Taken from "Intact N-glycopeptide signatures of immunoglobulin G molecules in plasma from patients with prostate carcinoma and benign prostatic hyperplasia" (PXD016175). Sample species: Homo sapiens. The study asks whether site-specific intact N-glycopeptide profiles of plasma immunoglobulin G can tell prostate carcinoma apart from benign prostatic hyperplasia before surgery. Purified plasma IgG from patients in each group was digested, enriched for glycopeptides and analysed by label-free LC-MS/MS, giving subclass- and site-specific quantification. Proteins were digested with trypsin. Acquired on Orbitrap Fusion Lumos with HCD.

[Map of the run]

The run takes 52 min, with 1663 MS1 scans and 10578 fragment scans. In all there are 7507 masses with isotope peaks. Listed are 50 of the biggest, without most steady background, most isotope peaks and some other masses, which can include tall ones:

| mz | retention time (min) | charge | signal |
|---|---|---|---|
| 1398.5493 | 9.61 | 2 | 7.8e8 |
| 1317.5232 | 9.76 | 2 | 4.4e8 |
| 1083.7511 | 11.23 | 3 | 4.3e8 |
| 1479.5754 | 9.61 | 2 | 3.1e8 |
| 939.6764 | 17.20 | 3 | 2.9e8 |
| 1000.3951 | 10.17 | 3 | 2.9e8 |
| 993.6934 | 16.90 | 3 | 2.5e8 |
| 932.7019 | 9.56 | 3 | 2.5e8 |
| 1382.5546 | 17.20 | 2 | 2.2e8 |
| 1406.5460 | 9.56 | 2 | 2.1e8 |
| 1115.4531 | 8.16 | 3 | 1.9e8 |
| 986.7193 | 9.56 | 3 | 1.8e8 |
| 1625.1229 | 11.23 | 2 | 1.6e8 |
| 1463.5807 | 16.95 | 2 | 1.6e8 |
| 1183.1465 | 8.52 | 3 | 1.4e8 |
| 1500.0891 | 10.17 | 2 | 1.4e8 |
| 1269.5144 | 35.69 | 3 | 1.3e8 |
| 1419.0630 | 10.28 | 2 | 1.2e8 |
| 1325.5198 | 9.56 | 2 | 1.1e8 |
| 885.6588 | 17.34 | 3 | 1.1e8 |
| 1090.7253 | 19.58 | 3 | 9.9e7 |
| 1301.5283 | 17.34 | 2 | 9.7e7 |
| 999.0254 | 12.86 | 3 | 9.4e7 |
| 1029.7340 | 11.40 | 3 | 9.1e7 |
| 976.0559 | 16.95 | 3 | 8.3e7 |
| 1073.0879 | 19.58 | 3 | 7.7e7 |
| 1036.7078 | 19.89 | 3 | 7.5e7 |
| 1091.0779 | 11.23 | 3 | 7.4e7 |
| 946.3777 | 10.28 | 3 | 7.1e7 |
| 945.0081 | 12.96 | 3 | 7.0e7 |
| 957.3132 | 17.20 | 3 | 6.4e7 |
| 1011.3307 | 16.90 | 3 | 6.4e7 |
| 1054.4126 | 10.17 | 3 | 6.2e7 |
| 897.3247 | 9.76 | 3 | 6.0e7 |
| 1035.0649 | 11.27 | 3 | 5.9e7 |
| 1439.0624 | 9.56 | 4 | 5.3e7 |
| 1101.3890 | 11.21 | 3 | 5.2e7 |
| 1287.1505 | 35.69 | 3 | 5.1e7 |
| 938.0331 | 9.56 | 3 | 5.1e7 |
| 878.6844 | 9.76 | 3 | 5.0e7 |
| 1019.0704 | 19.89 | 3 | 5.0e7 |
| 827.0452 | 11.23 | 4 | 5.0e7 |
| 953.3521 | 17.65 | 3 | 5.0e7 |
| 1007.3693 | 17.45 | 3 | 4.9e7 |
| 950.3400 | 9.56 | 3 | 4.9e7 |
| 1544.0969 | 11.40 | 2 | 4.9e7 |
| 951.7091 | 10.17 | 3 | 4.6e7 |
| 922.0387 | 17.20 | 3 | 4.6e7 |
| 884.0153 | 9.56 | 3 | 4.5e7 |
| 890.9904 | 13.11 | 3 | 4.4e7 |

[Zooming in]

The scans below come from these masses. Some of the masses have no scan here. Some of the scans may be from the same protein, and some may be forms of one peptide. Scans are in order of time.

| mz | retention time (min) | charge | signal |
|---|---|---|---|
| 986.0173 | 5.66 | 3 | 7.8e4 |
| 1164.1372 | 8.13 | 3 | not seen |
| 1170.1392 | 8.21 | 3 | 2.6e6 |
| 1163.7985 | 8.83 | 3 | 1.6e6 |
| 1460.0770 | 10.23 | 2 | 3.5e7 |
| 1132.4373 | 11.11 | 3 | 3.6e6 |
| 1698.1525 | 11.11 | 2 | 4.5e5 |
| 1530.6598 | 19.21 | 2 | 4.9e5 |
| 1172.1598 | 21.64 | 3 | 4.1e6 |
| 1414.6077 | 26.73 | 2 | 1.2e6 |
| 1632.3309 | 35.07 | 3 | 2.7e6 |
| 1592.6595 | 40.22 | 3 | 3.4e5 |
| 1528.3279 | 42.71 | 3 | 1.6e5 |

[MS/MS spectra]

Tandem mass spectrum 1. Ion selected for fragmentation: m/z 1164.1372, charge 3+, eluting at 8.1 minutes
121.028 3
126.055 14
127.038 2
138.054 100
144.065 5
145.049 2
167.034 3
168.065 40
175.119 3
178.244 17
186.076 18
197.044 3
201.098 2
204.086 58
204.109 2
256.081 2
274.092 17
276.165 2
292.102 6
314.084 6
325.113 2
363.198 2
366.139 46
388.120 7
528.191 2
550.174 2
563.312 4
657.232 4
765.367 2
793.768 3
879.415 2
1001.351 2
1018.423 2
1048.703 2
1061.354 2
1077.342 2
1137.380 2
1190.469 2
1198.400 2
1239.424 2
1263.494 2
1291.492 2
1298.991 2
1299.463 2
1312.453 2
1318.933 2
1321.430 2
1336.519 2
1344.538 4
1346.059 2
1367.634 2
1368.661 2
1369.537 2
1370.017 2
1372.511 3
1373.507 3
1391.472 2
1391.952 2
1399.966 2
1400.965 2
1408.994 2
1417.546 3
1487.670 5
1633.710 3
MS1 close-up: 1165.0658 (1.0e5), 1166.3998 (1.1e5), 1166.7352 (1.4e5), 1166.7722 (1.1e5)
Best match: unknown

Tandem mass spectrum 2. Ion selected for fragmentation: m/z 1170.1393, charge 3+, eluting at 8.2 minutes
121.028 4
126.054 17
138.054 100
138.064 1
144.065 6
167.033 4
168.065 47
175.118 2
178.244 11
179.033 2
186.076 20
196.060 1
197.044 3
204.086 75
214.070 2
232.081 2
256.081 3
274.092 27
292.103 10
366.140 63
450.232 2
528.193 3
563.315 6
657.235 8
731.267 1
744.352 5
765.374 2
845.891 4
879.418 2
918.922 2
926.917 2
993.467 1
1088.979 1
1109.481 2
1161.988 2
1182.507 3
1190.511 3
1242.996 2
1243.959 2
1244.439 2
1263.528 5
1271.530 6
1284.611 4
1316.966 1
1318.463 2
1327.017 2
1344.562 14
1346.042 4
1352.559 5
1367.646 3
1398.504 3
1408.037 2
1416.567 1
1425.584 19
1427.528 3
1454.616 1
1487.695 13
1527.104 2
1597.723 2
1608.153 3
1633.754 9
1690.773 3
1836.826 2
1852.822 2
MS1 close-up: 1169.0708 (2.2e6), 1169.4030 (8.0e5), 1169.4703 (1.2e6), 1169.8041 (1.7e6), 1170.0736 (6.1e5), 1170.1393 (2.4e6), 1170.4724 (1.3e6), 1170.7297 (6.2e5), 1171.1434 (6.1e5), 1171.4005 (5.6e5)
Best match: YKN(+2221.79)NSDISSTR at M+2
Assignment confidence: highly likely
Protein: Immunoglobulin heavy constant mu (IGHM, P01871)
Labelled peaks:
| m/z | ion |
|---|---|
| 138.05 | HexNAc fragment |
| 144.07 | HexNAc fragment |
| 168.07 | HexNAc-2H2O |
| 175.12 | y(1) |
| 186.08 | HexNAc-H2O |
| 204.09 | HexNAc |
| 274.09 | NeuAc-H2O |
| 292.10 | NeuAc |
| 366.14 | HexHexNAc |
| 450.23 | y(4) |
| 528.19 | Hex2HexNAc |
| 563.32 | y(5) |
| 657.24 | HexHexNAcNeuAc |
| 744.35 | Y1++ |
| 765.37 | y(7) |
| 845.89 | Y2++ |
| 879.42 | y(8) |
| 918.92 | Y2+Fuc++ |
| 926.92 | Y3++ |
| 993.47 | y(9) |
| 1088.98 | Y5++ |
| 1284.61 | Y0 |
| 1487.70 | Y1 |
| 1633.75 | Y1+Fuc |
| 1690.77 | Y2 |
| 1836.83 | Y2+Fuc |
| 1852.82 | Y3 |

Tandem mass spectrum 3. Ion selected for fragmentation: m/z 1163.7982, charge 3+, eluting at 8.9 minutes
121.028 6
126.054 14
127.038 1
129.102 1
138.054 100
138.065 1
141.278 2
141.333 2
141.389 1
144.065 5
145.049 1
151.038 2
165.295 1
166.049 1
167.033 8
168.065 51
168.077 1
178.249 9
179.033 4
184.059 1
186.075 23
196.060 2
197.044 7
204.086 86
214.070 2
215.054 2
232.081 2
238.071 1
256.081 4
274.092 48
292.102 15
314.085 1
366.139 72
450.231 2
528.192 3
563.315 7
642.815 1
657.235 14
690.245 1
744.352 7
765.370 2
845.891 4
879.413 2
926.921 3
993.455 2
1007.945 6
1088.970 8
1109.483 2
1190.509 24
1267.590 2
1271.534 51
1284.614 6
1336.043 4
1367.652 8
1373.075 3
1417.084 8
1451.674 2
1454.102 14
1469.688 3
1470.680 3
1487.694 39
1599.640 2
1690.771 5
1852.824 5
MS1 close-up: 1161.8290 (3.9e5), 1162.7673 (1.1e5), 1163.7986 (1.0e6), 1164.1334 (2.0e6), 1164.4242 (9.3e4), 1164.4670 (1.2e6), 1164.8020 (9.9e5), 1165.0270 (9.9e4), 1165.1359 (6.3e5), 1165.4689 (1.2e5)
Best match: YKN(+2204.77)NSDISSTR
Assignment confidence: highly likely
Protein: Immunoglobulin heavy constant mu (IGHM, P01871)
Labelled peaks:
| m/z | ion |
|---|---|
| 138.05 | HexNAc fragment |
| 144.07 | HexNAc fragment |
| 168.07 | HexNAc-2H2O |
| 186.08 | HexNAc-H2O |
| 204.09 | HexNAc |
| 274.09 | NeuAc-H2O |
| 292.10 | NeuAc |
| 366.14 | HexHexNAc |
| 450.23 | y(4) |
| 528.19 | Hex2HexNAc |
| 563.32 | y(5) |
| 642.82 | Y0++ |
| 657.24 | HexHexNAcNeuAc |
| 744.35 | Y1++ |
| 765.37 | y(7) |
| 845.89 | Y2++ |
| 879.41 | y(8) |
| 926.92 | Y3++ |
| 993.46 | y(9) |
| 1007.95 | Y4++ |
| 1088.97 | Y5++ |
| 1284.61 | Y0 |
| 1487.69 | Y1 |
| 1690.77 | Y2 |
| 1852.82 | Y3 |

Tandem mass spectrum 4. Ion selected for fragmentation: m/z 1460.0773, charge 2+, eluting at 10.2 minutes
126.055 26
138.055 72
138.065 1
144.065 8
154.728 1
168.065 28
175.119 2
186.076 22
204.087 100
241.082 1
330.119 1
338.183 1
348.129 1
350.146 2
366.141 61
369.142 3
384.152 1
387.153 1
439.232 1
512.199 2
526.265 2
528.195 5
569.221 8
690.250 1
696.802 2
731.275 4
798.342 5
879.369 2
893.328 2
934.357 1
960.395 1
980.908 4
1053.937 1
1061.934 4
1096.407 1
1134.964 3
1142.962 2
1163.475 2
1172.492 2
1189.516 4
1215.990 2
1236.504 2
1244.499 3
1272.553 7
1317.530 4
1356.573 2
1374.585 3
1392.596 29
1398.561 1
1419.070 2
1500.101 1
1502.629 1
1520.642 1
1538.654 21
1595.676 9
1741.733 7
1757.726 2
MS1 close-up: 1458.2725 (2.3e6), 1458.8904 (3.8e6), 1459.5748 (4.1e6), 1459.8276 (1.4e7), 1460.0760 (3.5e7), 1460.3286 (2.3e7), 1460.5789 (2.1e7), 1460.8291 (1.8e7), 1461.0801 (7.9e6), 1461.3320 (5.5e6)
Best match: EEQYN(+1727.61)STYR at M+2
Assignment confidence: highly likely
Protein: Immunoglobulin gamma-1 heavy chain (P0DOX5) (or a close relative)
Labelled peaks:
| m/z | ion |
|---|---|
| 138.06 | HexNAc fragment |
| 144.07 | HexNAc fragment |
| 168.07 | HexNAc-2H2O |
| 175.12 | y(1) |
| 186.08 | HexNAc-H2O |
| 204.09 | HexNAc |
| 241.08 | b(2)-H2O |
| 338.18 | y(2) |
| 366.14 | HexHexNAc |
| 369.14 | b(3)-H2O |
| 387.15 | b(3) |
| 439.23 | y(3) |
| 512.20 | HexHexNAcFuc |
| 526.27 | y(4) |
| 528.20 | Hex2HexNAc |
| 696.80 | Y1++ |
| 798.34 | Y2++ |
| 879.37 | Y3++ |
| 960.40 | Y4++ |
| 1189.52 | Y0 |
| 1392.60 | Y1 |
| 1538.65 | Y1+Fuc |
| 1595.68 | Y2 |
| 1741.73 | Y2+Fuc |
| 1757.73 | Y3 |

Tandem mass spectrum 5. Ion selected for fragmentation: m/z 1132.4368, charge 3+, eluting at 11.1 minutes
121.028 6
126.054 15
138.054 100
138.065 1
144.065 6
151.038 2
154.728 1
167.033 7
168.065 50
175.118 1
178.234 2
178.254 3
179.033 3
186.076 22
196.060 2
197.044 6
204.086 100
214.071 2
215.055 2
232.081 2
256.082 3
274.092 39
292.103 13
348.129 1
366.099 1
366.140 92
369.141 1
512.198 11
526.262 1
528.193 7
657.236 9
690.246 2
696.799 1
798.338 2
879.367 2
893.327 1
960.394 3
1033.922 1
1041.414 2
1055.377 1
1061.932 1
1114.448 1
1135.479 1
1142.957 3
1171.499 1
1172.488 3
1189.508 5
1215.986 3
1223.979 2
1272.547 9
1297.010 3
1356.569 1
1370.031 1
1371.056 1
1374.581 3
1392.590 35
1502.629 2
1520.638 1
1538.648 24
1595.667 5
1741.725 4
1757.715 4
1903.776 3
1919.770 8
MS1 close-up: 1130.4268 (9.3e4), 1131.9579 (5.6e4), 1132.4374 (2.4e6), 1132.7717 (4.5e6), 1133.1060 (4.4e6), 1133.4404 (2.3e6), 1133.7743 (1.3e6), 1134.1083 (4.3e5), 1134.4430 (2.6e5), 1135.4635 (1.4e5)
Best match: EEQYNSTYR plus an N-glycan near 2206 Da; its composition is open
Assignment confidence: highly likely
Protein: Immunoglobulin gamma-1 heavy chain (P0DOX5) (or a close relative)
Labelled peaks:
| m/z | ion |
|---|---|
| 138.05 | HexNAc fragment |
| 144.07 | HexNAc fragment |
| 168.07 | HexNAc-2H2O |
| 175.12 | y(1) |
| 186.08 | HexNAc-H2O |
| 204.09 | HexNAc |
| 274.09 | NeuAc-H2O |
| 292.10 | NeuAc |
| 366.14 | HexHexNAc |
| 369.14 | b(3)-H2O |
| 512.20 | HexHexNAcFuc |
| 526.26 | y(4) |
| 528.19 | Hex2HexNAc |
| 657.24 | HexHexNAcNeuAc |
| 696.80 | Y1++ |
| 798.34 | Y2++ |
| 879.37 | Y3++ |
| 960.39 | Y4++ |
| 1041.41 | Y5++ |
| 1189.51 | Y0 |
| 1392.59 | Y1 |
| 1538.65 | Y1+Fuc |
| 1595.67 | Y2 |
| 1741.73 | Y2+Fuc |
| 1757.72 | Y3 |
| 1919.77 | Y4 |

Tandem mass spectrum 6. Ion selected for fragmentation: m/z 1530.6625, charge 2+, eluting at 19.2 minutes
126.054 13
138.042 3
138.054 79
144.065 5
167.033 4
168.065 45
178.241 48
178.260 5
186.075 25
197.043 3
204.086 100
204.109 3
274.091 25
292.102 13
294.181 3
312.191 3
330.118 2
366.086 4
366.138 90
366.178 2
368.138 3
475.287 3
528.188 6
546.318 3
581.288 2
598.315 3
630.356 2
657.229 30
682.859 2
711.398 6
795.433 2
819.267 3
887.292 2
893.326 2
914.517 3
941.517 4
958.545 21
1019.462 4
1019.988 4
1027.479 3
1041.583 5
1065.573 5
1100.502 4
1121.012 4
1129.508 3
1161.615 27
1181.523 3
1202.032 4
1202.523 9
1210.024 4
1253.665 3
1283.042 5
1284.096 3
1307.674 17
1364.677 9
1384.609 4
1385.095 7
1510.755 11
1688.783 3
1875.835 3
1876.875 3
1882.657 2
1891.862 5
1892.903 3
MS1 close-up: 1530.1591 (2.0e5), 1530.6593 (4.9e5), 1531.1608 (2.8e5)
Best match: TPLTANITK with an N-glycan of about 2102 Da, composition not settled
Assignment confidence: highly likely
Protein: Immunoglobulin alpha-2 heavy chain (P0DOX2) (or a close relative)
Labelled peaks:
| m/z | ion |
|---|---|
| 138.05 | HexNAc fragment |
| 144.07 | HexNAc fragment |
| 168.07 | HexNAc-2H2O |
| 186.08 | HexNAc-H2O |
| 204.09 | HexNAc |
| 294.18 | b(3)-H2O |
| 312.19 | b(3) |
| 366.14 | HexHexNAc |
| 475.29 | y(4) |
| 528.19 | Hex2HexNAc |
| 546.32 | y(5) |
| 581.29 | b(6)-NH3 |
| 598.32 | b(6) |
| 630.36 | y(6)-NH3 |
| 682.86 | Y2++ |
| 711.40 | b(7) |
| 795.43 | b(8)-NH3 |
| 958.55 | Y0 |
| 1161.62 | Y1 |
| 1307.67 | Y1+Fuc |
| 1510.76 | Y2+Fuc |

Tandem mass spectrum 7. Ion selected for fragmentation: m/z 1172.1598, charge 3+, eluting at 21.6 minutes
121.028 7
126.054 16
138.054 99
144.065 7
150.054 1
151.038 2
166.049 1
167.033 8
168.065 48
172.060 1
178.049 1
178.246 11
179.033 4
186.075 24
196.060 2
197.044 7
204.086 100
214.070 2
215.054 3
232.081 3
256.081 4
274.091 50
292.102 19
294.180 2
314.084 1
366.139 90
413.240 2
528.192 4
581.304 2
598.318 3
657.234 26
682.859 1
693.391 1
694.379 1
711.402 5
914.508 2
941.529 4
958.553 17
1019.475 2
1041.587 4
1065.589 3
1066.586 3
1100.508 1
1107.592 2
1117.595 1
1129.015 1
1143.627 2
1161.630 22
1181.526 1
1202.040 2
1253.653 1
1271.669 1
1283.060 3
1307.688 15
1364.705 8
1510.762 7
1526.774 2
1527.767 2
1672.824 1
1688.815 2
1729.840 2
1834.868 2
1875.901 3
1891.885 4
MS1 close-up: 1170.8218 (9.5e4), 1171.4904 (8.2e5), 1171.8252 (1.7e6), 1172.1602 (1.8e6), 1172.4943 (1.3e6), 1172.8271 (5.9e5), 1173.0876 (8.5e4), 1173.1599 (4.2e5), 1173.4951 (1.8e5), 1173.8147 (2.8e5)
Best match: TPLTAN(+2553.91)ITK at M+2
Assignment confidence: highly likely
Protein: Immunoglobulin alpha-2 heavy chain (P0DOX2) (or a close relative)
Labelled peaks:
| m/z | ion |
|---|---|
| 138.05 | HexNAc fragment |
| 144.07 | HexNAc fragment |
| 168.07 | HexNAc-2H2O |
| 186.08 | HexNAc-H2O |
| 204.09 | HexNAc |
| 274.09 | NeuAc-H2O |
| 292.10 | NeuAc |
| 294.18 | b(3)-H2O |
| 366.14 | HexHexNAc |
| 413.24 | b(4) |
| 528.19 | Hex2HexNAc |
| 581.30 | b(6)-NH3 |
| 598.32 | b(6) |
| 657.23 | HexHexNAcNeuAc |
| 682.86 | Y2++ |
| 693.39 | b(7)-H2O |
| 694.38 | b(7)-NH3 |
| 711.40 | b(7) |
| 958.55 | Y0 |
| 1161.63 | Y1 |
| 1307.69 | Y1+Fuc |
| 1364.71 | Y2 |
| 1510.76 | Y2+Fuc |
| 1526.77 | Y3 |
| 1527.77 | Y3 M+1 |
| 1688.82 | Y4 |

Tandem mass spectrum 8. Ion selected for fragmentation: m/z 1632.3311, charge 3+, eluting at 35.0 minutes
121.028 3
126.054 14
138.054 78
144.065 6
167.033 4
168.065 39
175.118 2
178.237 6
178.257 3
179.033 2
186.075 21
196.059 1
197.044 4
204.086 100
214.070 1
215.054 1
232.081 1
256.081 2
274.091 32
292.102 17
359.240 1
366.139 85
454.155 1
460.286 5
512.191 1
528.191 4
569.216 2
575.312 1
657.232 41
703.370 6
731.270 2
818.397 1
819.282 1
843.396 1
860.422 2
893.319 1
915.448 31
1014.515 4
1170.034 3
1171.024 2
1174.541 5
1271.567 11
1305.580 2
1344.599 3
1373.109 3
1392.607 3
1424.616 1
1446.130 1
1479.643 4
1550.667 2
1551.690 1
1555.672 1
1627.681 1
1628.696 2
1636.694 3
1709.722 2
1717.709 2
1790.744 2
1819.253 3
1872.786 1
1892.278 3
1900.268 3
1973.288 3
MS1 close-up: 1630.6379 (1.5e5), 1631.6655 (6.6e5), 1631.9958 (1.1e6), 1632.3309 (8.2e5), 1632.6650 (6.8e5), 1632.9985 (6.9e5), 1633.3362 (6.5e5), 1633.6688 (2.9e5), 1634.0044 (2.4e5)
Best match: GLTFQQN(+2553.91)ASSMC(+57.02)VPDQDTAIR at M+2
Assignment confidence: highly likely
Protein: Immunoglobulin heavy constant mu (IGHM, P01871) (or a close relative)
Labelled peaks:
| m/z | ion |
|---|---|
| 138.05 | HexNAc fragment |
| 144.07 | HexNAc fragment |
| 168.07 | HexNAc-2H2O |
| 175.12 | y(1) |
| 186.08 | HexNAc-H2O |
| 204.09 | HexNAc |
| 274.09 | NeuAc-H2O |
| 292.10 | NeuAc |
| 359.24 | y(3) |
| 366.14 | HexHexNAc |
| 460.29 | y(4) |
| 512.19 | HexHexNAcFuc |
| 528.19 | Hex2HexNAc |
| 575.31 | y(5) |
| 657.23 | HexHexNAcNeuAc |
| 703.37 | y(6) |
| 818.40 | y(7) |
| 843.40 | b(8)-NH3 |
| 860.42 | b(8) |
| 915.45 | y(8) |
| 1014.52 | y(9) |
| 1170.03 | Y0++ |
| 1174.54 | y(10) |
| 1271.57 | Y1++ |
| 1305.58 | y(11) |
| 1344.60 | Y1+Fuc++ |
| 1373.11 | Y2++ |
| 1392.61 | y(12) |
| 1424.62 | b(13) |
| 1446.13 | Y2+Fuc++ |
| 1479.64 | y(13) |
| 1550.67 | y(14) |
| 1636.69 | b(15) |

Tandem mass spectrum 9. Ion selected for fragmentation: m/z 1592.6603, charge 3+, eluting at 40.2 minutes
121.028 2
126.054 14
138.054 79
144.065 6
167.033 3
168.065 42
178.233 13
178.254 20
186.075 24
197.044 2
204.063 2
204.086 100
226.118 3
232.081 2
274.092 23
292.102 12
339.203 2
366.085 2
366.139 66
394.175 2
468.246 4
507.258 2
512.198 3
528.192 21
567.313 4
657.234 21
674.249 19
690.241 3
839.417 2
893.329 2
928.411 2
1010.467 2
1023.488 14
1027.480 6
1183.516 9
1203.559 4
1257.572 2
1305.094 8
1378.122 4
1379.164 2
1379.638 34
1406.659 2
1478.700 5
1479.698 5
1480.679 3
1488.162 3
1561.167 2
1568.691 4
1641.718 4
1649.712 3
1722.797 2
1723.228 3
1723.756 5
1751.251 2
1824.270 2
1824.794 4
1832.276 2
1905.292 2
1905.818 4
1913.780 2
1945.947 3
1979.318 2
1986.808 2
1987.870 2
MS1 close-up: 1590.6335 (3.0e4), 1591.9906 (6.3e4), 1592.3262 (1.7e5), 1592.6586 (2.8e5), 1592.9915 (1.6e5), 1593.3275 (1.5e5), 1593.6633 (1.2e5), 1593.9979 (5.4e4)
Best match: NVSC(+57.02)PQLEVPVC(+57.02)PSGFQLSC(+57.02)K, glycosylated (about 2368 Da of glycan, composition uncertain), taking the precursor as the M+2 isotope peak
Assignment confidence: highly likely
Protein: von Willebrand factor (VWF, P04275)
Labelled peaks:
| m/z | ion |
|---|---|
| 138.05 | HexNAc fragment |
| 144.07 | HexNAc fragment |
| 168.07 | HexNAc-2H2O |
| 186.08 | HexNAc-H2O |
| 204.09 | HexNAc |
| 226.12 | int(PQ) |
| 274.09 | NeuAc-H2O |
| 292.10 | NeuAc |
| 339.20 | int(PQL) |
| 366.14 | HexHexNAc |
| 394.18 | y(3) |
| 468.25 | int(PQLE) |
| 507.26 | y(4) |
| 512.20 | HexHexNAcFuc |
| 528.19 | Hex2HexNAc |
| 567.31 | int(PQLEV) |
| 657.23 | HexHexNAcNeuAc |
| 839.42 | y(7) |
| 928.41 | b(8) |
| 1010.47 | b(9)-NH3 |
| 1023.49 | y(9) |
| 1027.48 | b(9) |
| 1183.52 | y(10) |
| 1203.56 | Y0++ |
| 1305.09 | Y1++ |
| 1378.12 | Y1+Fuc++ |
| 1379.64 | y(12) |
| 1406.66 | Y2++ |
| 1478.70 | y(13) |
| 1479.70 | y(13) M+1 |
| 1480.68 | b(13) |
| 1568.69 | Y4++ |
| 1649.71 | Y5++ |
| 1945.95 | y(17) |

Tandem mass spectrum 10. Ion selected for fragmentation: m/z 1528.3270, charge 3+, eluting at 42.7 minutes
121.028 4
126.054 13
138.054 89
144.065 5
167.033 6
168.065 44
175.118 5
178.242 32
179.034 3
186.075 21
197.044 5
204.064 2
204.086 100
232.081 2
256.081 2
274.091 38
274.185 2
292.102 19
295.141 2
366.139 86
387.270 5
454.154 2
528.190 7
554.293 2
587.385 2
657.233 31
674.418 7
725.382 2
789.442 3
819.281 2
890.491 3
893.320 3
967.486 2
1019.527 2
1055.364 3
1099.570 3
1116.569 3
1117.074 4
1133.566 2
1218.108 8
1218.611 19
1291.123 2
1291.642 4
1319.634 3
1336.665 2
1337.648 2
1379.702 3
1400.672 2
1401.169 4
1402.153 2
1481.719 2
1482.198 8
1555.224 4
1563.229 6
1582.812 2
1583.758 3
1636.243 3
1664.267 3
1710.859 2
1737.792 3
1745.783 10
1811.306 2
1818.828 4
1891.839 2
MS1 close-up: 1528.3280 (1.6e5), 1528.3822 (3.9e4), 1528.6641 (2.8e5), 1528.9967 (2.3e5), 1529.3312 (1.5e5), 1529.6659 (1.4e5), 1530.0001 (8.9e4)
Best match: LDAPTNLQFVN(+2350.83)ETDSTVLVR
Assignment confidence: highly likely
Protein: Fibronectin (FN1, P02751)
Labelled peaks:
| m/z | ion |
|---|---|
| 138.05 | HexNAc fragment |
| 144.07 | HexNAc fragment |
| 168.07 | HexNAc-2H2O |
| 175.12 | y(1) |
| 186.08 | HexNAc-H2O |
| 204.09 | HexNAc |
| 274.09 | NeuAc-H2O |
| 274.19 | y(2) |
| 292.10 | NeuAc |
| 366.14 | HexHexNAc |
| 387.27 | y(3) |
| 528.19 | Hex2HexNAc |
| 554.29 | int(PTNLQ) |
| 587.39 | y(5) |
| 657.23 | HexHexNAcNeuAc |
| 674.42 | y(6) |
| 725.38 | b(7) |
| 789.44 | y(7) |
| 890.49 | y(8) |
| 1019.53 | y(9) |
| 1099.57 | b(10) |
| 1133.57 | y(10) |
| 1218.11 | Y1++ |
| 1218.61 | Y1++ M+1 |
| 1291.12 | Y1+Fuc++ |
| 1319.63 | Y2++ |
| 1379.70 | y(12) |
| 1400.67 | Y3++ |
| 1401.17 | Y3++ M+1 |
| 1481.72 | Y4++ |

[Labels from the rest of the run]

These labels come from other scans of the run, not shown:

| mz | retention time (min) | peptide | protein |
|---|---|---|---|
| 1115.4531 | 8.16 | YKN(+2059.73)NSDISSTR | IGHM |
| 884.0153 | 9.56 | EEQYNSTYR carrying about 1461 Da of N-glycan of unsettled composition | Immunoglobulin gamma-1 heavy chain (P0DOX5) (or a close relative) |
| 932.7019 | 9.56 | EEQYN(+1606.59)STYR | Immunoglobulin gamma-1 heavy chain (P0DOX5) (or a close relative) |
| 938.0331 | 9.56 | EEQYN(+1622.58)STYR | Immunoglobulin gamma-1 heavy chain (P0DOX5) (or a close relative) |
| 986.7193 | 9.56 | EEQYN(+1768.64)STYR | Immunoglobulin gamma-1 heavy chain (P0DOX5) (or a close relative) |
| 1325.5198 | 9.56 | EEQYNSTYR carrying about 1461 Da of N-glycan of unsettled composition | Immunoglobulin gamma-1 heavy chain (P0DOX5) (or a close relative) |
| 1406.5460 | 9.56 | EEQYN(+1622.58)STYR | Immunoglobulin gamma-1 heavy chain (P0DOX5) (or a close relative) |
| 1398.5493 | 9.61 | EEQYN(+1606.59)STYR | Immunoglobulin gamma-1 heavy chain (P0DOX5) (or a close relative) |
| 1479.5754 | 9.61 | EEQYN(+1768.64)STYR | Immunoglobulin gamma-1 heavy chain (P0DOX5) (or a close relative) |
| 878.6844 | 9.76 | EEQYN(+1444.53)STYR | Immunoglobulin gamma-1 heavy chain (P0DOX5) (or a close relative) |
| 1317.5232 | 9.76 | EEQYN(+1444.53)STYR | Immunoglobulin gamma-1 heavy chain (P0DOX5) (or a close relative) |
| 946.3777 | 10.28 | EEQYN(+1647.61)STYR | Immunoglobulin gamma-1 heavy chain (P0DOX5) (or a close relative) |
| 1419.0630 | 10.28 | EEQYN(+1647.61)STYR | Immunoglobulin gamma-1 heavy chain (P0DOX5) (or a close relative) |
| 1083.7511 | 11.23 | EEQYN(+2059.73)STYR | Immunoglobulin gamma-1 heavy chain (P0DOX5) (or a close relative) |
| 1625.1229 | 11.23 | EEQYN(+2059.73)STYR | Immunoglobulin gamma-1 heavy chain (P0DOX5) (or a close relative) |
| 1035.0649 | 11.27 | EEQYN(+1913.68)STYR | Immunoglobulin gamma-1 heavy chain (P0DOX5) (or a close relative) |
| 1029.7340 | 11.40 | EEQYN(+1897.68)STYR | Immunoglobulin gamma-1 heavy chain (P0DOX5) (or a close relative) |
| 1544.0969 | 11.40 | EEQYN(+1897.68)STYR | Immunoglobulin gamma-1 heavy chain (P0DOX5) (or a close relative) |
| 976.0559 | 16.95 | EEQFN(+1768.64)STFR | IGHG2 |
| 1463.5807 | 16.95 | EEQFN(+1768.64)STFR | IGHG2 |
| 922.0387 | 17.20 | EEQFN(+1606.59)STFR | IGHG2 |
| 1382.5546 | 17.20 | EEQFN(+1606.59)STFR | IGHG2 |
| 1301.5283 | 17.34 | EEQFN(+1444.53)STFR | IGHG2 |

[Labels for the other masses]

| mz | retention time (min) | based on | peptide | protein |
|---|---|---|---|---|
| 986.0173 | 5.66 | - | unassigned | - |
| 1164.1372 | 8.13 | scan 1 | unassigned | - |
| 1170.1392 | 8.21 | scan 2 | YKN(+2221.79)NSDISSTR at M+2 | IGHM |
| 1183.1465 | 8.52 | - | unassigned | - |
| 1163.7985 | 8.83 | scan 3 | YKN(+2204.77)NSDISSTR | IGHM |
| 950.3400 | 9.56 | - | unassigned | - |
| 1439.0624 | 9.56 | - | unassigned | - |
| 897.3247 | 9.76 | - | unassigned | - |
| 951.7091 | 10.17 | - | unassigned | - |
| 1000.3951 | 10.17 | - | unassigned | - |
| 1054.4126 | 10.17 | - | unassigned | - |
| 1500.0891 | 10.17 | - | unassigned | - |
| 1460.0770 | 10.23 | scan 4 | EEQYN(+1727.61)STYR at M+2 | Immunoglobulin gamma-1 heavy chain (P0DOX5) (or a close relative) |
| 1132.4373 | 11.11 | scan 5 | EEQYNSTYR, glycosylated (about 2206 Da of glycan, composition uncertain) | Immunoglobulin gamma-1 heavy chain (P0DOX5) (or a close relative) |
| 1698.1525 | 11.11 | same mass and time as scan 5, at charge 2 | EEQYNSTYR carrying about 2206 Da of N-glycan of unsettled composition | Immunoglobulin gamma-1 heavy chain (P0DOX5) (or a close relative) |
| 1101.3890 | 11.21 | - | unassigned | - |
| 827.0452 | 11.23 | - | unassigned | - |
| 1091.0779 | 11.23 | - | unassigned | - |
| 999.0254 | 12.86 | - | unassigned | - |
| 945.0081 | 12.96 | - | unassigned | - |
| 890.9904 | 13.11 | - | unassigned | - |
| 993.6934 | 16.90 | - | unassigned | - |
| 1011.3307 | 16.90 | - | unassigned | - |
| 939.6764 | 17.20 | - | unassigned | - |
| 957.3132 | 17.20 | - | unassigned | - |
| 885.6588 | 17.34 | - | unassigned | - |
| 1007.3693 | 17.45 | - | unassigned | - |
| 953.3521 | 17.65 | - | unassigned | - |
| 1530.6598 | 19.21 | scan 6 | TPLTANITK, glycosylated (about 2102 Da of glycan, composition uncertain) | Immunoglobulin alpha-2 heavy chain (P0DOX2) (or a close relative) |
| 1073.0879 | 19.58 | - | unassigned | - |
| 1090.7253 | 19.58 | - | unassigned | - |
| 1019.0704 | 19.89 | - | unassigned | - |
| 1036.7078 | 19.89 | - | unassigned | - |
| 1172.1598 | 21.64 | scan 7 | TPLTAN(+2553.91)ITK at M+2 | Immunoglobulin alpha-2 heavy chain (P0DOX2) (or a close relative) |
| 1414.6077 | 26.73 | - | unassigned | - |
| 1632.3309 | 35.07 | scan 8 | GLTFQQN(+2553.91)ASSMC(+57.02)VPDQDTAIR at M+2 | IGHM (or a close relative) |
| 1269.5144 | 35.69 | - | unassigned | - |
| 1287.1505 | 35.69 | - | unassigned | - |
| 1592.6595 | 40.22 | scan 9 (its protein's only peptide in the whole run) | NVSC(+57.02)PQLEVPVC(+57.02)PSGFQLSC(+57.02)K plus an N-glycan near 2368 Da; its composition is open, taking the precursor as the M+2 isotope peak | VWF (rests on one peptide) |
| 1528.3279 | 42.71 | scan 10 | LDAPTNLQFVN(+2350.83)ETDSTVLVR | FN1 |

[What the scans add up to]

- Scans 2, 3 and 8: 2 peptides of Immunoglobulin heavy constant mu (IGHM, P01871). These scans cover residues 44-54 and 203-223 of its 474 residues. 1 of the peptides could also come from a close relative.